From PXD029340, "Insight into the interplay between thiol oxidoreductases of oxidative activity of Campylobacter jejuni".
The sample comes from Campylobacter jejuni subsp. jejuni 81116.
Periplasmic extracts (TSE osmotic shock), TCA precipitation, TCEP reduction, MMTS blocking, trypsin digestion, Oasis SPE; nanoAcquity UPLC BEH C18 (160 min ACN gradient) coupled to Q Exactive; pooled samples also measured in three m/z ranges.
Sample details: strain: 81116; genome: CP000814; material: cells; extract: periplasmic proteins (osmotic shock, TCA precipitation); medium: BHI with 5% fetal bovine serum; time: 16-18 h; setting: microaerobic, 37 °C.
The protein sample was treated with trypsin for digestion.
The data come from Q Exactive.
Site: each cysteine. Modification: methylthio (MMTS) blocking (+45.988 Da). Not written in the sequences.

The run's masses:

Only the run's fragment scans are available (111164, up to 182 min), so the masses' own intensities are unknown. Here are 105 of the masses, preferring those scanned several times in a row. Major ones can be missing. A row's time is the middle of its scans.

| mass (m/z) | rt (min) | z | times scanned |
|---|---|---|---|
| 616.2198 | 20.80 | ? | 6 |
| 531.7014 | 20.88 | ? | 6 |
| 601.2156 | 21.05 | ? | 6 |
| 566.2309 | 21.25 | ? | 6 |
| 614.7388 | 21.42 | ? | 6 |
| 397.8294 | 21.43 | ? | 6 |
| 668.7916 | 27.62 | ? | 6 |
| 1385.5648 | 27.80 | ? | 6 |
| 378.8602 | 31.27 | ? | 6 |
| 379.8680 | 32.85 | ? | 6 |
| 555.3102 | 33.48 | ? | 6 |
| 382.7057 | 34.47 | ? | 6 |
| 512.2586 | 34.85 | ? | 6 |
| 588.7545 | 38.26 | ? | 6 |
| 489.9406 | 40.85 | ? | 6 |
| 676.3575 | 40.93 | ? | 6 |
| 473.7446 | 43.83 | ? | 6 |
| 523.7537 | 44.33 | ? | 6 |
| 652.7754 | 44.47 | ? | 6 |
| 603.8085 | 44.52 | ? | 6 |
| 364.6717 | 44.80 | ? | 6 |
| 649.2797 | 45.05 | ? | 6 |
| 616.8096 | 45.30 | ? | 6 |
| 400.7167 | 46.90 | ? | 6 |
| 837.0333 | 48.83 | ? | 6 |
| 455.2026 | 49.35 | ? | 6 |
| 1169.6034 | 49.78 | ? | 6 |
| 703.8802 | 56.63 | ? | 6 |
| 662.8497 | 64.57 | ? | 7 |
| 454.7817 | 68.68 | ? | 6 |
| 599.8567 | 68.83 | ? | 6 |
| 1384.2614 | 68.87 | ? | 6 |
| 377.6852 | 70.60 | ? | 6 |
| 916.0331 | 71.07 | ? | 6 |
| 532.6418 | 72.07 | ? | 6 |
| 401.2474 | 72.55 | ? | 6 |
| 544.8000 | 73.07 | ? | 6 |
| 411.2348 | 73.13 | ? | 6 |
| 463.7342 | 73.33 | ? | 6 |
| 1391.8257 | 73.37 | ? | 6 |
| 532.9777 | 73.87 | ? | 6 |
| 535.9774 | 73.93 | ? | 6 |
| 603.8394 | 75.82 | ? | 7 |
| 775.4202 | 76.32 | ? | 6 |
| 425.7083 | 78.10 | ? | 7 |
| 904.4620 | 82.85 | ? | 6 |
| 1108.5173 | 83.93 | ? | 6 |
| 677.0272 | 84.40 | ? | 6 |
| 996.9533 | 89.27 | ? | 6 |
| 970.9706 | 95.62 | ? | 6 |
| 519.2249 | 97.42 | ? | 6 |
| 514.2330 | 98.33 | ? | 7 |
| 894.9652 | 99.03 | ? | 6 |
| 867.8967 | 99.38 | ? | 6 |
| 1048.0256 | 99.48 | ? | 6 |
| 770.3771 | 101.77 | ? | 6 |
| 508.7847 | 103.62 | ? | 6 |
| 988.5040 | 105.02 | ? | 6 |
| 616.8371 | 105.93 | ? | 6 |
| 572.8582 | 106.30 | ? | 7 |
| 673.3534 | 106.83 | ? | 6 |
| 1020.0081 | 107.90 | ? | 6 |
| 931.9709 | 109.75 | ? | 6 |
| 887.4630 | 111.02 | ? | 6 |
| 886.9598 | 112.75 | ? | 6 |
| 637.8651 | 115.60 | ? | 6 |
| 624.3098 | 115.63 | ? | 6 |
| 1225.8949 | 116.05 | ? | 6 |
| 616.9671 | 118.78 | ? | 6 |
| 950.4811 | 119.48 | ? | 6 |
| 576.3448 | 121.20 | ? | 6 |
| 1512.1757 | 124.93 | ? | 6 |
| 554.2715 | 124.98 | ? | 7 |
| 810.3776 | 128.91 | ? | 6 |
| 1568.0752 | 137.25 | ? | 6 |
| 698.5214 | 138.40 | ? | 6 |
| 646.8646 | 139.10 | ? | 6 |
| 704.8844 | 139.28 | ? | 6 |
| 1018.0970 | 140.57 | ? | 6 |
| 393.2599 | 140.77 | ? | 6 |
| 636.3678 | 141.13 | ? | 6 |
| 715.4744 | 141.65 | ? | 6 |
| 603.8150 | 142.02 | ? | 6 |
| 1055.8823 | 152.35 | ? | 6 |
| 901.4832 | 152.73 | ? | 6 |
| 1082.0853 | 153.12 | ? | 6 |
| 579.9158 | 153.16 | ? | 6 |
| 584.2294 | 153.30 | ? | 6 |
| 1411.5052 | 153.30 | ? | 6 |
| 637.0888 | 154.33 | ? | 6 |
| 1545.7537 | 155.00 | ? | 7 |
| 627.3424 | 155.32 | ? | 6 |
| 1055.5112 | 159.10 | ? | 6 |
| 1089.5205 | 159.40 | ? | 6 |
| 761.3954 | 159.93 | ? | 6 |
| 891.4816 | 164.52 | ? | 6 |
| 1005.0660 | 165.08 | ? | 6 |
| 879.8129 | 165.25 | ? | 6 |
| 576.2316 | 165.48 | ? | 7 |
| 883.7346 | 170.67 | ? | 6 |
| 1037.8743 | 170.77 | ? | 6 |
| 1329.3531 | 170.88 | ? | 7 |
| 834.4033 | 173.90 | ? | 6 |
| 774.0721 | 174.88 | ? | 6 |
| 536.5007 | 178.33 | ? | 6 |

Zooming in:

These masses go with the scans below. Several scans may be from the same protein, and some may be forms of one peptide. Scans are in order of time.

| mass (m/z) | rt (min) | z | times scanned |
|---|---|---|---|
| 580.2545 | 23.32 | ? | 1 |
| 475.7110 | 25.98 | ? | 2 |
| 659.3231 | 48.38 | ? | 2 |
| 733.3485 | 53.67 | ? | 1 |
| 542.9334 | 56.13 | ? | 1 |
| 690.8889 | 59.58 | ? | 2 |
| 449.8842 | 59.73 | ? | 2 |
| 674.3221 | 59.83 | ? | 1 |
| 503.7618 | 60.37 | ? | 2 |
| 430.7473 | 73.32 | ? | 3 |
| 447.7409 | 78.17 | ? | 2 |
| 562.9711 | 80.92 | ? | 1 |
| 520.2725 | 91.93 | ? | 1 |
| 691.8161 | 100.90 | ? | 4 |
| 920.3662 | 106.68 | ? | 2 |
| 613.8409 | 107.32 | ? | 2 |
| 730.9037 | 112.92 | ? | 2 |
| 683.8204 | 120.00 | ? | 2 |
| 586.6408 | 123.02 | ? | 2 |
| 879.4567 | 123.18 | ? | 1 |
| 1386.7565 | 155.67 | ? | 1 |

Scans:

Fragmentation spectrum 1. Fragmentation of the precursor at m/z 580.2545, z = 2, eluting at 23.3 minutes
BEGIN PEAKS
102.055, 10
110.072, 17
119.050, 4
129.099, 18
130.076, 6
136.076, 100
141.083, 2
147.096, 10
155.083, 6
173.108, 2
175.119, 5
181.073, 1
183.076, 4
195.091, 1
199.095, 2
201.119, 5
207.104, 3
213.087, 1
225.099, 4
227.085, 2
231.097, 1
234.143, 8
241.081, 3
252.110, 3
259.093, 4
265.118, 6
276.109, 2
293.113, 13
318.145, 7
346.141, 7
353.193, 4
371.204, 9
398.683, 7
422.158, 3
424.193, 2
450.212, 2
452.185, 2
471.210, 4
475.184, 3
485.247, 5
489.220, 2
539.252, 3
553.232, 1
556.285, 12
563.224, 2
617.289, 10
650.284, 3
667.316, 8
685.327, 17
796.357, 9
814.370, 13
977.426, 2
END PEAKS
Candidates:
* (-17.03)-QAYEEANHSK	0.99
Fragment ions:
- 234.143: y2
- 371.204: y3
- 485.247: y4
- 556.285: y5
- 685.327: y6
- 814.370: y7
- 977.426: y8
- 489.220: y8^2+
- 183.076: b2
- 346.141: b3
- 475.184: b4
- 353.193: y3-H2O
- 539.252: y5-NH3
- 667.316: y6-H2O
- 796.357: y7-H2O
- 398.683: y7-H2O^2+
- 155.083: a2
- 318.145: a3
- 225.099: internal HS
- 231.097: internal EE-CO
- 241.081: internal EE-H2O
- 252.110: internal NH
- 259.093: internal EE
- 265.118: internal YE-CO
- 293.113: internal YE
- 422.158: internal YEE
- 102.055: imm(E)
- 110.072: imm(H)
- 136.076: imm(Y)

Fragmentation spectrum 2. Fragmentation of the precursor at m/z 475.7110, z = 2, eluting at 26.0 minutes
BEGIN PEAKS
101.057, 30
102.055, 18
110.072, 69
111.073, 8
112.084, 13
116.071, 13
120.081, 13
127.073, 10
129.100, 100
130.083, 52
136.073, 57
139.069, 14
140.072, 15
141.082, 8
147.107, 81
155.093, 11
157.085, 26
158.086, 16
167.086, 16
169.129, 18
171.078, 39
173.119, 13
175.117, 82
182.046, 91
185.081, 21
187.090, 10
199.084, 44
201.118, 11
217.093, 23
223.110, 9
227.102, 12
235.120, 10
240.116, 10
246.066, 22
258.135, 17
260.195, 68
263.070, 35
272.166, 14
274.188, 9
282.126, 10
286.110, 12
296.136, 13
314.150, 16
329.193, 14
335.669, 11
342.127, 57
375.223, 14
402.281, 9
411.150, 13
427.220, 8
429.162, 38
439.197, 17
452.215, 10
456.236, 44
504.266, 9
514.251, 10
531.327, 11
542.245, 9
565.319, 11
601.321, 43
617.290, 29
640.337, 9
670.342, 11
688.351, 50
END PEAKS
Candidates:
* DM(+15.99)SPEDIK	0.90
Fragment ions:
- 260.195: y2
- 375.223: y3
- 504.266: y4
- 601.321: y5
- 688.351: y6
- 263.070: b2
- 670.342: y6-H2O
- 102.055: imm(E)

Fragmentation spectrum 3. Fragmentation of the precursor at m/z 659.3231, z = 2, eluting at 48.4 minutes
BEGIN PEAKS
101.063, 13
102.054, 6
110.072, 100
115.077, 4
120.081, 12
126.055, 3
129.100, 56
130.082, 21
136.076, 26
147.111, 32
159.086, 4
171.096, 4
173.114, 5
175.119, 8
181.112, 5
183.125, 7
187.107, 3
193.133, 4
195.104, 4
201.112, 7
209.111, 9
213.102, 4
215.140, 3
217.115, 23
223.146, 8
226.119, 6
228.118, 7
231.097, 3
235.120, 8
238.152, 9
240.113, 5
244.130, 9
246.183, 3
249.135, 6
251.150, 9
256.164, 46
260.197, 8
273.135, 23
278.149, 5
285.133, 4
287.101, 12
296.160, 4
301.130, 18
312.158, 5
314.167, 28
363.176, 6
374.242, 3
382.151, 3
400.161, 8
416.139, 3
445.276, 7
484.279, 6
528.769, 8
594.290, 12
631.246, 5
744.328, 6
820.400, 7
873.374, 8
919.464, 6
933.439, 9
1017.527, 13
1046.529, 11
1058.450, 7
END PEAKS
Candidates:
* HYSNELEANIK	0.99
Fragment ions:
- 147.111: y1
- 260.197: y2
- 374.242: y3
- 445.276: y4
- 1017.527: y9
- 301.130: b2
- 631.246: b5
- 744.328: b6
- 873.374: b7
- 1058.450: b9
- 129.100: y1-H2O
- 273.135: a2
- 102.054: imm(E)
- 110.072: imm(H)
- 136.076: imm(Y)

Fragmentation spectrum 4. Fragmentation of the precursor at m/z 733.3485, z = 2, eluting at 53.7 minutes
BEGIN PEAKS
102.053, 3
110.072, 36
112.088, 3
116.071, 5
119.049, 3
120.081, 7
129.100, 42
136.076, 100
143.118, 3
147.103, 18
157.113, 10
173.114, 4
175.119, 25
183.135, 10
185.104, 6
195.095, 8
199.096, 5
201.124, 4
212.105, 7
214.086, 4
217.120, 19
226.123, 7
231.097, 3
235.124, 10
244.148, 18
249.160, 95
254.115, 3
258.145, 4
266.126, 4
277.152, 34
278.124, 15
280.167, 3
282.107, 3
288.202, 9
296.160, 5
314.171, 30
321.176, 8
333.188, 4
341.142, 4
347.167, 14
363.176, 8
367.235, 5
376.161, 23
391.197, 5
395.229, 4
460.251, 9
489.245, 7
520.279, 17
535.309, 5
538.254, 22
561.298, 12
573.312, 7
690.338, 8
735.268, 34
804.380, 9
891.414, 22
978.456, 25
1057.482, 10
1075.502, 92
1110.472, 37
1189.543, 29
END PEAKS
Candidates:
* IYNPSSNETLGDR	0.99
Fragment ions:
- 175.119: y1
- 347.167: y3
- 460.251: y4
- 561.298: y5
- 690.338: y6
- 804.380: y7
- 891.414: y8
- 978.456: y9
- 1075.502: y10
- 538.254: y10^2+
- 1189.543: y11
- 277.152: b2
- 391.197: b3
- 1057.482: y10-H2O
- 249.160: a2
- 212.105: internal NP
- 231.097: internal ET
- 112.088: imm(R-NH3)
- 136.076: imm(Y)

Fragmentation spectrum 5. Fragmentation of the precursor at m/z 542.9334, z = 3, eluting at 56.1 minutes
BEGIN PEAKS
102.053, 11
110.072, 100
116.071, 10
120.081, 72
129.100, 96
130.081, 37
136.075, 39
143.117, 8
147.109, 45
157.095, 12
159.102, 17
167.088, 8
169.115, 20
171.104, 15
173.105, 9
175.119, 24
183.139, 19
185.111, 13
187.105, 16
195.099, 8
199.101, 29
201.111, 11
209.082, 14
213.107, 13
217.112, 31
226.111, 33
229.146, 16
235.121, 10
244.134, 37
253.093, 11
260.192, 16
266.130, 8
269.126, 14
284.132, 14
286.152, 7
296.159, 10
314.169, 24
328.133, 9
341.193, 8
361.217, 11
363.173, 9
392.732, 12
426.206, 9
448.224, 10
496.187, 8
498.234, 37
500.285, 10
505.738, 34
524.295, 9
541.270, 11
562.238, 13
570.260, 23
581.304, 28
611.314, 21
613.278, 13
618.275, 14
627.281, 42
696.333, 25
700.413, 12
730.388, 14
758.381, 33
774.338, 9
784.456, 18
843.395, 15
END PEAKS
Candidates:
* ERPDLFHDENINK	0.99
Fragment ions:
- 286.152: b2
- 498.234: b4
- 611.314: b5
- 758.381: b6
- 448.224: b7^2+
- 505.738: b8^2+
- 570.260: b9^2+
- 627.281: b10^2+
- 426.206: y7-H2O^2+
- 269.126: b2-NH3
- 618.275: b10-H2O^2+
- 102.053: a1
- 730.388: a6
- 110.072: imm(H)
- 120.081: imm(F)

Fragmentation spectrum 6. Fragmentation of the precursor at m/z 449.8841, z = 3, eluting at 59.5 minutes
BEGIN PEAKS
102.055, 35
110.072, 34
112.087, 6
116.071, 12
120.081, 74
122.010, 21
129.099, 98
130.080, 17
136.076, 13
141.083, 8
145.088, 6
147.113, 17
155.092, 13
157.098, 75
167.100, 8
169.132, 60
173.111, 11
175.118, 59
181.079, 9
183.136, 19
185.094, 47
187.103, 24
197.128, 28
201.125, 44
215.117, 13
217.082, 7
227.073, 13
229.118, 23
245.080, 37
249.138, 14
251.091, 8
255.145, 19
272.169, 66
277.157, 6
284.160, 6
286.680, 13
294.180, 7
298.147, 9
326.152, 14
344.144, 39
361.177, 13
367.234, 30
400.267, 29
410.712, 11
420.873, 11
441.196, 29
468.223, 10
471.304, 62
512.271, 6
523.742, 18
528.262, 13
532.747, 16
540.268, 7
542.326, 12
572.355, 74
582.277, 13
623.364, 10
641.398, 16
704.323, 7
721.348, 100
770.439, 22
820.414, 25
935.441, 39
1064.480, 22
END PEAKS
Candidates:
* SPVEDVCTAKPR	0.99
Fragment ions:
- 175.118: y1
- 272.169: y2
- 400.267: y3
- 471.304: y4
- 572.355: y5
- 286.680: y5^2+
- 721.348: y6
- 361.177: y6^2+
- 820.414: y7
- 410.712: y7^2+
- 935.441: y8
- 468.223: y8^2+
- 1064.480: y9
- 532.747: y9^2+
- 582.277: y10^2+
- 420.873: y11^3+
- 185.094: b2
- 284.160: b3
- 255.145: y2-NH3
- 704.323: y6-NH3
- 523.742: y9-H2O^2+
- 157.098: a2
- 169.132: internal PV-CO
- 197.128: internal PV
- 201.125: internal VE-CO
- 229.118: internal VE
- 344.144: internal VED
- 441.196: internal PVED
- 540.268: internal PVEDV
- 102.055: imm(E)
- 112.087: imm(R-NH3)

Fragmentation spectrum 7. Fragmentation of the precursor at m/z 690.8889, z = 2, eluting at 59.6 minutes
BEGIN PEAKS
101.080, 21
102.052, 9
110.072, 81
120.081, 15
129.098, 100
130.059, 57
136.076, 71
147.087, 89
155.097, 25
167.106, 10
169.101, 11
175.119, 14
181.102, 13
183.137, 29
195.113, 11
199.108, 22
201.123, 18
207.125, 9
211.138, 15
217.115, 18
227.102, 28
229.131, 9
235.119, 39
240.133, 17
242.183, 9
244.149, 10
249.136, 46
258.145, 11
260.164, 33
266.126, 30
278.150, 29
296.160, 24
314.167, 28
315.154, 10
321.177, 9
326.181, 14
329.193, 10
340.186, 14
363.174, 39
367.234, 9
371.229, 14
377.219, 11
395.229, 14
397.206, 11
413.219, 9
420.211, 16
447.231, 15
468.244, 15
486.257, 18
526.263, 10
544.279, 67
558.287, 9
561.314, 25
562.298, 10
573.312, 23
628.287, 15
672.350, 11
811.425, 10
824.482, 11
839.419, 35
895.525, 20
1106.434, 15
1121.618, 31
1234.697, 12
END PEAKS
Candidates:
* KEIKPLDAPEIQ	0.90
Fragment ions:
- 260.164: y2
- 486.257: y4
- 258.145: b2
- 371.229: b3
- 824.482: b7
- 895.525: b8
- 1121.618: b10
- 561.314: b10^2+
- 1234.697: b11
- 468.244: y4-H2O
- 240.133: b2-H2O

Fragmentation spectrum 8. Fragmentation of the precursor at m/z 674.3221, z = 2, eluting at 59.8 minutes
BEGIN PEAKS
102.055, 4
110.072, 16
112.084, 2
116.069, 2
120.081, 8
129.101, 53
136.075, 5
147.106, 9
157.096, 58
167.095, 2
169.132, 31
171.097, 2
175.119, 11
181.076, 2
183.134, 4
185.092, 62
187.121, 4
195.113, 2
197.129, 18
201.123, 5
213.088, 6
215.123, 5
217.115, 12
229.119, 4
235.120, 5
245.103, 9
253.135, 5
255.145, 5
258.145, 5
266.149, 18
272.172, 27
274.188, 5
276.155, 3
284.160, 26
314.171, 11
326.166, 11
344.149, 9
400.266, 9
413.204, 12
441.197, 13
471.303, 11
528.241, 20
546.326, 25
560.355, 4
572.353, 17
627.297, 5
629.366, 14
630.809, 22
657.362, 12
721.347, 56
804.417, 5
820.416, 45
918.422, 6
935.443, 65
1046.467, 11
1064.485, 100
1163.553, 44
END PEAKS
The same neutral mass as scan 6, at another charge and at about the same time. The peaks in common include that scan's y2, y3, y4, y5, y6, y7, y8 and y9.
Candidates:
* SPVEDVCTAKPR	0.99
Fragment ions:
- 175.119: y1
- 272.172: y2
- 400.266: y3
- 471.303: y4
- 572.353: y5
- 721.347: y6
- 820.416: y7
- 935.443: y8
- 1064.485: y9
- 1163.553: y10
- 630.809: y11^2+
- 185.092: b2
- 284.160: b3
- 413.204: b4
- 627.297: b6
- 255.145: y2-NH3
- 918.422: y8-NH3
- 1046.467: y9-H2O
- 266.149: b3-H2O
- 157.096: a2
- 169.132: internal PV-CO
- 197.129: internal PV
- 201.123: internal VE-CO
- 229.119: internal VE
- 441.197: internal PVED
- 102.055: imm(E)

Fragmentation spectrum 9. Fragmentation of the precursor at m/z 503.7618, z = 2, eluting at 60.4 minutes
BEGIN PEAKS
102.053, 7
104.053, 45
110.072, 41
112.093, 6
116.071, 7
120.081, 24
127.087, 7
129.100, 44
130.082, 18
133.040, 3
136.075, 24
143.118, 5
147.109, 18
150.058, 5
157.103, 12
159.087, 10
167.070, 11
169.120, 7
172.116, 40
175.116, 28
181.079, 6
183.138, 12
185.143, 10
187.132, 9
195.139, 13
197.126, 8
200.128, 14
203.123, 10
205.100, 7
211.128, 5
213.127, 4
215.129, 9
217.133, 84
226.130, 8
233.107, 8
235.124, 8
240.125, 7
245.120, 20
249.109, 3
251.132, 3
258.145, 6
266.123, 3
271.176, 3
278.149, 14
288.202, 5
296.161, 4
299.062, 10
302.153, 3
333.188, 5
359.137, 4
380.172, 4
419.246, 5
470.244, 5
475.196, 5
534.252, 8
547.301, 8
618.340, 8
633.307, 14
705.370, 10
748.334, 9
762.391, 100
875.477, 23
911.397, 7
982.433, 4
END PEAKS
Candidates:
* MLGSAQMIR	0.99
Fragment ions:
- 175.116: y1
- 288.202: y2
- 419.246: y3
- 547.301: y4
- 618.340: y5
- 705.370: y6
- 762.391: y7
- 875.477: y8
- 302.153: b3
- 271.176: y2-NH3
- 258.145: internal LGS
- 104.053: imm(M)

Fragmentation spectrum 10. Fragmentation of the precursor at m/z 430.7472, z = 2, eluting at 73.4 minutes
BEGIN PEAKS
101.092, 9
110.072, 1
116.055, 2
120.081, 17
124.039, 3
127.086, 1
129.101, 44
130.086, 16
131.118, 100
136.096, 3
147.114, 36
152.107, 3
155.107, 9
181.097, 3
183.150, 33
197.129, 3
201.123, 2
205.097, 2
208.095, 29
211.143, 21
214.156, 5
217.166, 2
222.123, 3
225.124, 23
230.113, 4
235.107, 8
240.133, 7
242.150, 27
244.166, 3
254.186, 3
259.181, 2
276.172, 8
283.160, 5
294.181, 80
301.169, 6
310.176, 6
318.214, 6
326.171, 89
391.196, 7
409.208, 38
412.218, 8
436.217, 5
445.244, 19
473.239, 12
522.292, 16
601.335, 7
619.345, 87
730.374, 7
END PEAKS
Candidates:
* LQPLDFK	0.90
Fragment ions:
- 147.114: y1
- 294.181: y2
- 409.208: y3
- 522.292: y4
- 619.345: y5
- 310.176: y5^2+
- 242.150: b2
- 129.101: y1-H2O
- 130.086: y1-NH3
- 276.172: y2-H2O
- 391.196: y3-H2O
- 601.335: y5-H2O
- 301.169: y5-H2O^2+
- 730.374: y6-NH3
- 225.124: b2-NH3
- 214.156: a2
- 183.150: internal PL-CO
- 211.143: internal PL
- 326.171: internal PLD
- 473.239: internal PLDF
- 120.081: imm(F)

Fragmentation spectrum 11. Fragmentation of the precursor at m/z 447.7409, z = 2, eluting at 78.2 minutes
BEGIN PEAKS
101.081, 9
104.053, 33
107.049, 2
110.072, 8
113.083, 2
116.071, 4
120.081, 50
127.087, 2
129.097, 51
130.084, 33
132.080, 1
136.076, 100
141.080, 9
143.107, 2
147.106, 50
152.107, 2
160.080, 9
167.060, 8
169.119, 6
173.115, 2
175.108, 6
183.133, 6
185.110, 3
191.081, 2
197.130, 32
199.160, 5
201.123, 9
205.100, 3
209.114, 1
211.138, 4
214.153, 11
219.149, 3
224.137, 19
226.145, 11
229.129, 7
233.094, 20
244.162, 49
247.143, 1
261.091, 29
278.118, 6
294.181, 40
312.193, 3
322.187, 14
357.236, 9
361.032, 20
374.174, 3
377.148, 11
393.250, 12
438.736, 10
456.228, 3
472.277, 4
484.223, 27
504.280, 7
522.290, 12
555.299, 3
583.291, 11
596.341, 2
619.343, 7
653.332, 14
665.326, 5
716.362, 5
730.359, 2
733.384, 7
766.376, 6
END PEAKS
Candidates:
* QLMEVFK	0.75
* another sequence or form	0.25
Fragment ions:
- 294.181: y2
- 393.250: y3
- 522.290: y4
- 653.332: y5
- 504.280: y4-H2O
- 224.137: b2-H2O
- 484.223: b4-H2O
- 583.291: b5-H2O
- 730.359: b6-H2O
- 214.153: a2
- 438.736: precursor-H2O^2+
- 374.174: internal LME
- 104.053: imm(M)
- 120.081: imm(F)

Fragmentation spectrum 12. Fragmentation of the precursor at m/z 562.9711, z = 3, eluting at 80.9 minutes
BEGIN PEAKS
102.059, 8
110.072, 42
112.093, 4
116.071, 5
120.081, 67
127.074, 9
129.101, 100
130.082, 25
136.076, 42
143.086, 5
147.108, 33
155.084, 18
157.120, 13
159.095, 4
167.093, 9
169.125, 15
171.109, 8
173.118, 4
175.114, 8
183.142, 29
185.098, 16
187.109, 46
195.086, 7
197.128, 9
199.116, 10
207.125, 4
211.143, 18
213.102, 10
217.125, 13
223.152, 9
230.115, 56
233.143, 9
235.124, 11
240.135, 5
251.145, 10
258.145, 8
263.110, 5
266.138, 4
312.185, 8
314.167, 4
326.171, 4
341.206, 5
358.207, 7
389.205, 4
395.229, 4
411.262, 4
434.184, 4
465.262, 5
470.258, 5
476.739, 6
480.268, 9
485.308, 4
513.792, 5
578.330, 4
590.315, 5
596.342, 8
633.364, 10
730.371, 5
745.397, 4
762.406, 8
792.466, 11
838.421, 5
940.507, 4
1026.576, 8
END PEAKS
Candidates:
* KVFDGNPHGILNFTK	0.90
Fragment ions:
- 395.229: y3
- 792.466: y7
- 465.262: y8^2+
- 1026.576: y9
- 513.792: y9^2+
- 730.371: y13^2+
- 476.739: b9^2+
- 129.101: y1-H2O
- 116.071: y2-NH3^2+
- 590.315: y11-H2O^2+
- 211.143: b2-NH3
- 110.072: imm(H)
- 120.081: imm(F)

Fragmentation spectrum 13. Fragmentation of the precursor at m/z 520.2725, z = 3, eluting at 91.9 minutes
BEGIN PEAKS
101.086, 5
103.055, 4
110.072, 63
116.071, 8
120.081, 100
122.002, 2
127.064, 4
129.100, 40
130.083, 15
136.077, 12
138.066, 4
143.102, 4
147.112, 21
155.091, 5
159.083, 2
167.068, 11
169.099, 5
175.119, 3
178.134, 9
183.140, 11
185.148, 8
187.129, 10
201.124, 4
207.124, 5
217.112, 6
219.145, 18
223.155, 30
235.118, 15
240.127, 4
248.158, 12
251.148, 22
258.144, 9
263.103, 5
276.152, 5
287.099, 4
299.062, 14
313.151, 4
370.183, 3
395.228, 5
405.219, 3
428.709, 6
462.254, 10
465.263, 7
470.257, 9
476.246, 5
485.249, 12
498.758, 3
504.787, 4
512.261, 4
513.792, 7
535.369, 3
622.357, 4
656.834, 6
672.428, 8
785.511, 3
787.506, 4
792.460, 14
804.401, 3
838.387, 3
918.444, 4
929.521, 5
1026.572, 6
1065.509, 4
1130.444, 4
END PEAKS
Relative to scan 12, the neutral mass is about 128.10 Da lighter. Shared peaks include scan 12's y3, y7, y8^2+, y9 and y9^2+.
Candidates:
* VFDGNPHGILNFTK	0.99
Fragment ions:
- 147.112: y1
- 248.158: y2
- 395.228: y3
- 622.357: y5
- 792.460: y7
- 929.521: y8
- 465.263: y8^2+
- 1026.572: y9
- 513.792: y9^2+
- 656.834: y12^2+
- 116.071: y2-NH3^2+
- 504.787: y9-H2O^2+
- 207.124: internal PH-CO
- 235.118: internal PH
- 263.103: internal FD
- 287.099: internal DGN
- 110.072: imm(H)
- 120.081: imm(F)

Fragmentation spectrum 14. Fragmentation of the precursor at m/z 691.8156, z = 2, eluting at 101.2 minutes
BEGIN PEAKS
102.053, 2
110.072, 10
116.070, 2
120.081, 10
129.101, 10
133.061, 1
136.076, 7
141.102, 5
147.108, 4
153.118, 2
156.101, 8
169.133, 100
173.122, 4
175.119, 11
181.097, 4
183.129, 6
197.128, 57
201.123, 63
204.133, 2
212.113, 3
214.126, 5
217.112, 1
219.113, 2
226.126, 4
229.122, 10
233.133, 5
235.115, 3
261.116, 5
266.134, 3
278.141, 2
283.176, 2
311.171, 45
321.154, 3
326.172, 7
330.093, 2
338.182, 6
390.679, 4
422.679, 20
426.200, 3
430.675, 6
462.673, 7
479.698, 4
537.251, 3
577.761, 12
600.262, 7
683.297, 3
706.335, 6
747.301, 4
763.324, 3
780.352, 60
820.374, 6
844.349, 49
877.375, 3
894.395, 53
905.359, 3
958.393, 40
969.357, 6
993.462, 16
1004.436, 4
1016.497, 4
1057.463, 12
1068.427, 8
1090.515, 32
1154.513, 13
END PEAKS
Candidates:
* DIPVNPM(+15.99)CIYR	0.99
Fragment ions:
- 175.119: y1
- 338.182: y2
- 600.262: y4
- 747.301: y5
- 844.349: y6
- 422.679: y6^2+
- 958.393: y7
- 479.698: y7^2+
- 1057.463: y8
- 1154.513: y9
- 577.761: y9^2+
- 326.172: b3
- 321.154: y2-NH3
- 780.352: y6-CH4SO
- 390.679: y6-CH4SO^2+
- 894.395: y7-CH4SO
- 993.462: y8-CH4SO
- 1090.515: y9-CH4SO
- 201.123: a2
- 683.297: precursor-NH3^2+
- 311.171: internal PVN
- 136.076: imm(Y)

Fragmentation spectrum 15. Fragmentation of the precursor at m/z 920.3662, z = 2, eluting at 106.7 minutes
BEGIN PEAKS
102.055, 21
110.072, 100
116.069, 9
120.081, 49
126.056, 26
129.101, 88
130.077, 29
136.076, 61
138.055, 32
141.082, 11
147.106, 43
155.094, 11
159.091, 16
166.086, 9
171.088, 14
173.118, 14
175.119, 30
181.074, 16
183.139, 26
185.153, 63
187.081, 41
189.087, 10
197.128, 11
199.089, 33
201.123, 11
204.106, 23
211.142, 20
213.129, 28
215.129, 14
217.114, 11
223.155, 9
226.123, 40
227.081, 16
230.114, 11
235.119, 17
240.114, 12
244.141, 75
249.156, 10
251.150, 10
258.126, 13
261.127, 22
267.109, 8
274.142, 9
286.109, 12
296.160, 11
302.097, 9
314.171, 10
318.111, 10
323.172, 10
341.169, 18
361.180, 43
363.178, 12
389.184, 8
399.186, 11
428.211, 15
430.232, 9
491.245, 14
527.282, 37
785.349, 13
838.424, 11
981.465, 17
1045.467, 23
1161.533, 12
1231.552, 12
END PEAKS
Candidates:
* ADGESCSVLM(+15.99)MYQESK	0.50
* another sequence or form	0.50
Fragment ions:
- 491.245: y4
- 785.349: y6
- 1045.467: y8
- 1231.552: y10
- 129.101: y1-H2O
- 217.114: y2-NH3
- 981.465: y8-CH4SO
- 102.055: imm(E)
- 136.076: imm(Y)

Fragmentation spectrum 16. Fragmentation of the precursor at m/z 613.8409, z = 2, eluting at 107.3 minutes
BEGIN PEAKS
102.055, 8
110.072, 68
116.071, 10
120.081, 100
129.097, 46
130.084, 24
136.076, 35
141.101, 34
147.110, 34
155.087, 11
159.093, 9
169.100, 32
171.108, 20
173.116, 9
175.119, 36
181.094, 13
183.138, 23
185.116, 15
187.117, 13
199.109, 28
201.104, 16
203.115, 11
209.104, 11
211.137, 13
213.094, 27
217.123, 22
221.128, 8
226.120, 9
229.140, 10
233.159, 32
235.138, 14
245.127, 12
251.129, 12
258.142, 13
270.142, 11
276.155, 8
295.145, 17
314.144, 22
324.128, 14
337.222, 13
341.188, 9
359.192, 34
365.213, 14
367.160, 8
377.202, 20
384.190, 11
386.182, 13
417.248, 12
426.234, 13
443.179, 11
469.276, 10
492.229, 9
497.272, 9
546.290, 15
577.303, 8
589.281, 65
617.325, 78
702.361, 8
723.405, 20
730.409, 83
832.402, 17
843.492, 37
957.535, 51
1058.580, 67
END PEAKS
Candidates:
* APTNLIAELER	0.99
Fragment ions:
- 175.119: y1
- 417.248: y3
- 546.290: y4
- 617.325: y5
- 730.409: y6
- 843.492: y7
- 957.535: y8
- 1058.580: y9
- 169.100: b2
- 270.142: b3
- 384.190: b4
- 497.272: b5
- 367.160: b4-NH3
- 141.101: a2
- 469.276: a5
- 426.234: internal PTNL
- 102.055: imm(E)

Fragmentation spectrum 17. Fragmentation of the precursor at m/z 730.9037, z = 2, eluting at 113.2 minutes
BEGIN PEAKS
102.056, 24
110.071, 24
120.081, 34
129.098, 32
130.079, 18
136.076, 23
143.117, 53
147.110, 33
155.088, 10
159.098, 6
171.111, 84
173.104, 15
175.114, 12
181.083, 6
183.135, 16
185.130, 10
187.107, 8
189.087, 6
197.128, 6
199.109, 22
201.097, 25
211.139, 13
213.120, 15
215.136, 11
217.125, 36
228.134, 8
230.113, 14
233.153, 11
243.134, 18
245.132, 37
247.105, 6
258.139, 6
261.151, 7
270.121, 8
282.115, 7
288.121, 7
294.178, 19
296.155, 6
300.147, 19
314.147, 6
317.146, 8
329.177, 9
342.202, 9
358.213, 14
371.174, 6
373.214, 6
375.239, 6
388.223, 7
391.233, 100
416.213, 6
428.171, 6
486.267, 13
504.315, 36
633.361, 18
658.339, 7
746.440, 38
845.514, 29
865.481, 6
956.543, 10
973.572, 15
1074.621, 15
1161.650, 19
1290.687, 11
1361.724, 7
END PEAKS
Candidates:
* VAESTQVLELPFK	0.99
Fragment ions:
- 294.178: y2
- 391.233: y3
- 504.315: y4
- 633.361: y5
- 746.440: y6
- 845.514: y7
- 973.572: y8
- 1074.621: y9
- 1161.650: y10
- 1290.687: y11
- 1361.724: y12
- 171.111: b2
- 956.543: y8-NH3
- 143.117: a2
- 189.087: internal ST
- 228.134: internal QV
- 230.113: internal TQ
- 243.134: internal LE
- 317.146: internal STQ
- 342.202: internal VLE
- 358.213: internal LPF
- 416.213: internal STQV
- 102.056: imm(E)
- 120.081: imm(F)

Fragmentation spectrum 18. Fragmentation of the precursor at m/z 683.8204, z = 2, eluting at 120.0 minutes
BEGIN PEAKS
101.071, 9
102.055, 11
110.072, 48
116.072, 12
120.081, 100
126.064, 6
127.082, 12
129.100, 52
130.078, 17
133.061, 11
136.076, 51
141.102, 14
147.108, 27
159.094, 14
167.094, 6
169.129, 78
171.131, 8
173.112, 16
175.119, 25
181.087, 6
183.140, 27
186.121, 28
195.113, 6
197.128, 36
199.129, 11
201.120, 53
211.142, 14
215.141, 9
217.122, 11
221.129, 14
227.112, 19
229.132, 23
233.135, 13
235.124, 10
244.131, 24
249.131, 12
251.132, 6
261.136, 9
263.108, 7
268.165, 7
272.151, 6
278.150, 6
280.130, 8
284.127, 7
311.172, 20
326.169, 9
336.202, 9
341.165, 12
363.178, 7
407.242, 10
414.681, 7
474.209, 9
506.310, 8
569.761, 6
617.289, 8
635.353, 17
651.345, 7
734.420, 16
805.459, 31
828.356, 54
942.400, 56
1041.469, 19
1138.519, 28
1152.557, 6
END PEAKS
Relative to scan 14, the neutral mass is about 15.99 Da lighter. The peaks in common include scan 14's b3 and y1. Moved by the same mass, divided by the ion's charge: scan 14's y6 to 828.356, y6^2+ to 414.681, y7 to 942.400, y8 to 1041.469, y9 to 1138.519.
Candidates:
* DIPVNPMCIYR	0.99
Fragment ions:
- 175.119: y1
- 828.356: y6
- 414.681: y6^2+
- 942.400: y7
- 1041.469: y8
- 1138.519: y9
- 569.761: y9^2+
- 326.169: b3
- 201.120: a2
- 311.172: internal PVN
- 136.076: imm(Y)

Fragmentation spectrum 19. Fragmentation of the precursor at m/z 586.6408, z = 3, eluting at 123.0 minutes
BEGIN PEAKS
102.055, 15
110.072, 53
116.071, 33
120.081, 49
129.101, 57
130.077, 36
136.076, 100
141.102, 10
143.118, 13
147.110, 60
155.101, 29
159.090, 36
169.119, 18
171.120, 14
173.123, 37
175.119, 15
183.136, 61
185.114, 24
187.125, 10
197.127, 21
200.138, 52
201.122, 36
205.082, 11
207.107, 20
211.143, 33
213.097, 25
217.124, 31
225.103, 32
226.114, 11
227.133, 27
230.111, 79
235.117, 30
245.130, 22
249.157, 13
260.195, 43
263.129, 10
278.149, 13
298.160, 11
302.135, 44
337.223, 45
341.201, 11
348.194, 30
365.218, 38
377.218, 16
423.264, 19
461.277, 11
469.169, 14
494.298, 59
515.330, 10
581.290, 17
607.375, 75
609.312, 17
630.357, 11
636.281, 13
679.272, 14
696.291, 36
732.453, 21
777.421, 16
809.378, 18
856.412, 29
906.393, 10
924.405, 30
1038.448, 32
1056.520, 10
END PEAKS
Candidates:
* NLSHEDIDNIIAYIK	0.99
Fragment ions:
- 147.110: y1
- 260.195: y2
- 423.264: y3
- 494.298: y4
- 607.375: y5
- 696.291: b6
- 809.378: b7
- 924.405: b8
- 1038.448: b9
- 129.101: y1-H2O
- 679.272: b6-NH3
- 906.393: b8-H2O
- 200.138: a2
- 348.194: internal IAY
- 461.277: internal IIAY
- 469.169: internal SHED
- 102.055: imm(E)
- 110.072: imm(H)
- 136.076: imm(Y)

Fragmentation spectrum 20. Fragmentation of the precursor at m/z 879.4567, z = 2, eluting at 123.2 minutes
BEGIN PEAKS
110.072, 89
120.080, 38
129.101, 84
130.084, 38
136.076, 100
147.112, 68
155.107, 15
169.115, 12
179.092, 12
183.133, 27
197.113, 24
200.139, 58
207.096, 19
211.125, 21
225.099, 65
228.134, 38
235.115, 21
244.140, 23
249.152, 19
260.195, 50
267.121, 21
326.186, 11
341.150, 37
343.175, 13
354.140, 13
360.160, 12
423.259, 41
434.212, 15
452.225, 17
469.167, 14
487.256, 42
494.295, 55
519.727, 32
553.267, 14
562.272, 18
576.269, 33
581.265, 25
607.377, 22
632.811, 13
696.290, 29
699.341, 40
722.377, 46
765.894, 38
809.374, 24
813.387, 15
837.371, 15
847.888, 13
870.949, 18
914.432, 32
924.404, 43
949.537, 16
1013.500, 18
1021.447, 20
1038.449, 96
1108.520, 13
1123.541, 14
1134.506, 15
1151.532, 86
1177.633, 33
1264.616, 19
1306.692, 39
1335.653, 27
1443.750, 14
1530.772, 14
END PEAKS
Same neutral mass as scan 19, at another charge and at about the same time. The peaks in common include scan 19's b7, b8, b9, y1, y2, y3, y4 and y5.
Candidates:
* NLSHEDIDNIIAYIK	0.99
Fragment ions:
- 147.112: y1
- 260.195: y2
- 423.259: y3
- 494.295: y4
- 607.377: y5
- 949.537: y8
- 1177.633: y10
- 1306.692: y11
- 1443.750: y12
- 722.377: y12^2+
- 1530.772: y13
- 765.894: y13^2+
- 228.134: b2
- 452.225: b4
- 581.265: b5
- 696.290: b6
- 809.374: b7
- 924.404: b8
- 1038.449: b9
- 519.727: b9^2+
- 1151.532: b10
- 576.269: b10^2+
- 1264.616: b11
- 632.811: b11^2+
- 1335.653: b12
- 129.101: y1-H2O
- 130.084: y1-NH3
- 434.212: b4-H2O
- 1134.506: b10-NH3
- 200.139: a2
- 1123.541: a10
- 870.949: precursor-NH3^2+
- 225.099: internal SH
- 354.140: internal SHE
- 469.167: internal SHED
- 110.072: imm(H)
- 136.076: imm(Y)
Looks chimeric with: FFKPAM(+15.99)PFDLM(+15.99)VYVTNPDGSPAR (3+), giving y7 699.341, y8 813.387, y9 914.432, y10 1013.500

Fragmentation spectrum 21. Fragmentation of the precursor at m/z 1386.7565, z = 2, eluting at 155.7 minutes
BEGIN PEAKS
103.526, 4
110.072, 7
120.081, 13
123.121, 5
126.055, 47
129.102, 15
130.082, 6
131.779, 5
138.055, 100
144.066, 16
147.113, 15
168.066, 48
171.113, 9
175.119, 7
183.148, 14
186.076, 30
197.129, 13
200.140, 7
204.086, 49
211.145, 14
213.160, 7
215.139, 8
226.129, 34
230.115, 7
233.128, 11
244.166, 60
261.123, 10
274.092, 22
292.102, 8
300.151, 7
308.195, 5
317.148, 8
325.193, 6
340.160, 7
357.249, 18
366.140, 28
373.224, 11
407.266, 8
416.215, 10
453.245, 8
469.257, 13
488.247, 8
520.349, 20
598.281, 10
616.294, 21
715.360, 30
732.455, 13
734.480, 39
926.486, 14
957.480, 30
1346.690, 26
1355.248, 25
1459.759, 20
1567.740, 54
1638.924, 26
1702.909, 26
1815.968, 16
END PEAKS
Candidates:
* VAESTQVLELPFKGDDITM(+15.99)VLILPK	0.90
Fragment ions:
- 147.113: y1
- 244.166: y2
- 357.249: y3
- 171.113: b2
- 300.151: b3
- 616.294: b6
- 715.360: b7
- 957.480: b9
- 129.102: y1-H2O
- 598.281: b6-H2O
- 120.081: imm(F)

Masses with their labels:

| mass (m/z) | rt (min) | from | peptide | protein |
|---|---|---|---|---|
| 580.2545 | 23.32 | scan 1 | (-17.03)-QAYEEANHSK | Ribonucleoside-diphosphate reductase subunit beta (A0AAD2QWV0) |
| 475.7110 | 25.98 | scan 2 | DM(+15.99)SPEDIK | C-type cytochrome (A0A5T1CYC8) |
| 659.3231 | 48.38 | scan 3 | HYSNELEANIK | purU |
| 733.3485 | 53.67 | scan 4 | IYNPSSNETLGDR | Ribonucleoside-diphosphate reductase subunit beta (A0AAD2QWV0) |
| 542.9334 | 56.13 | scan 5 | ERPDLFHDENINK | Ribonucleoside-diphosphate reductase subunit beta (A0AAD2QWV0) |
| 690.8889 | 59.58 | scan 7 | KEIKPLDAPEIQ | rpsF |
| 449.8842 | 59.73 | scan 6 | SPVEDVCTAKPR | SERPINC1 of Bos taurus, a contaminant |
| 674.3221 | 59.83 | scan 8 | SPVEDVCTAKPR | SERPINC1 of Bos taurus, a contaminant |
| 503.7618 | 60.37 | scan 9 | MLGSAQMIR | Ribonucleoside-diphosphate reductase subunit beta (A0AAD2QWV0) |
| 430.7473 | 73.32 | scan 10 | LQPLDFK | SERPINC1 of Bos taurus, a contaminant |
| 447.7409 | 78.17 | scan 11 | QLMEVFK (uncertain) | SERPINC1 of Bos taurus, a contaminant, if the peptide is right |
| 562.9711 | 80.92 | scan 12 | KVFDGNPHGILNFTK | Ribonucleoside-diphosphate reductase subunit beta (A0AAD2QWV0) |
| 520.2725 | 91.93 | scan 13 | VFDGNPHGILNFTK | Ribonucleoside-diphosphate reductase subunit beta (A0AAD2QWV0) |
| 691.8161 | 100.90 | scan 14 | DIPVNPM(+15.99)CIYR | SERPINC1 of Bos taurus, a contaminant |
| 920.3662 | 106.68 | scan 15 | ADGESCSVLM(+15.99)MYQESK (uncertain) | SERPINC1 of Bos taurus, a contaminant, if the peptide is right |
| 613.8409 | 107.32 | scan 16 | APTNLIAELER | rpsF |
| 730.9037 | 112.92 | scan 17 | VAESTQVLELPFK | SERPINC1 of Bos taurus, a contaminant |
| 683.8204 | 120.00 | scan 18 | DIPVNPMCIYR | SERPINC1 of Bos taurus, a contaminant |
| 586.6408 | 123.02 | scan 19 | NLSHEDIDNIIAYIK | C-type cytochrome (A0A5T1CYC8) |
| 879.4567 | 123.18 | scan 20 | NLSHEDIDNIIAYIK | C-type cytochrome (A0A5T1CYC8) |
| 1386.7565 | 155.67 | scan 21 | VAESTQVLELPFKGDDITM(+15.99)VLILPK | SERPINC1 of Bos taurus, a contaminant |

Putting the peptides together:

- Scans 1, 4, 5, 9, 12 and 13: 6 peptides of Ribonucleoside-diphosphate reductase subunit beta (DVI03_02895, A0AAD2QWV0). These scans cover residues 6-33, 115-124, 204-212 and 235-247 of its 340 residues.
- Scans 2, 19 and 20: 2 peptides of C-type cytochrome (E7R33_00245, A0A5T1CYC8). These scans cover residues 69-76 and 101-115 of its 144 residues.
- Scans 6, 8, 10, 14, 17, 18 and 21: 5 peptides of Antithrombin-III (SERPINC1, P41361, Bos taurus), a common contaminant. These scans cover residues 35-57, 203-209 and 296-320 of its 465 residues. Scans 11 and 15 may belong here too.
- Scans 7 and 16: 2 peptides of Small ribosomal subunit protein bS6 (rpsF, A8FMC3). These scans cover residues 67-77 and 114-125 of its 125 residues.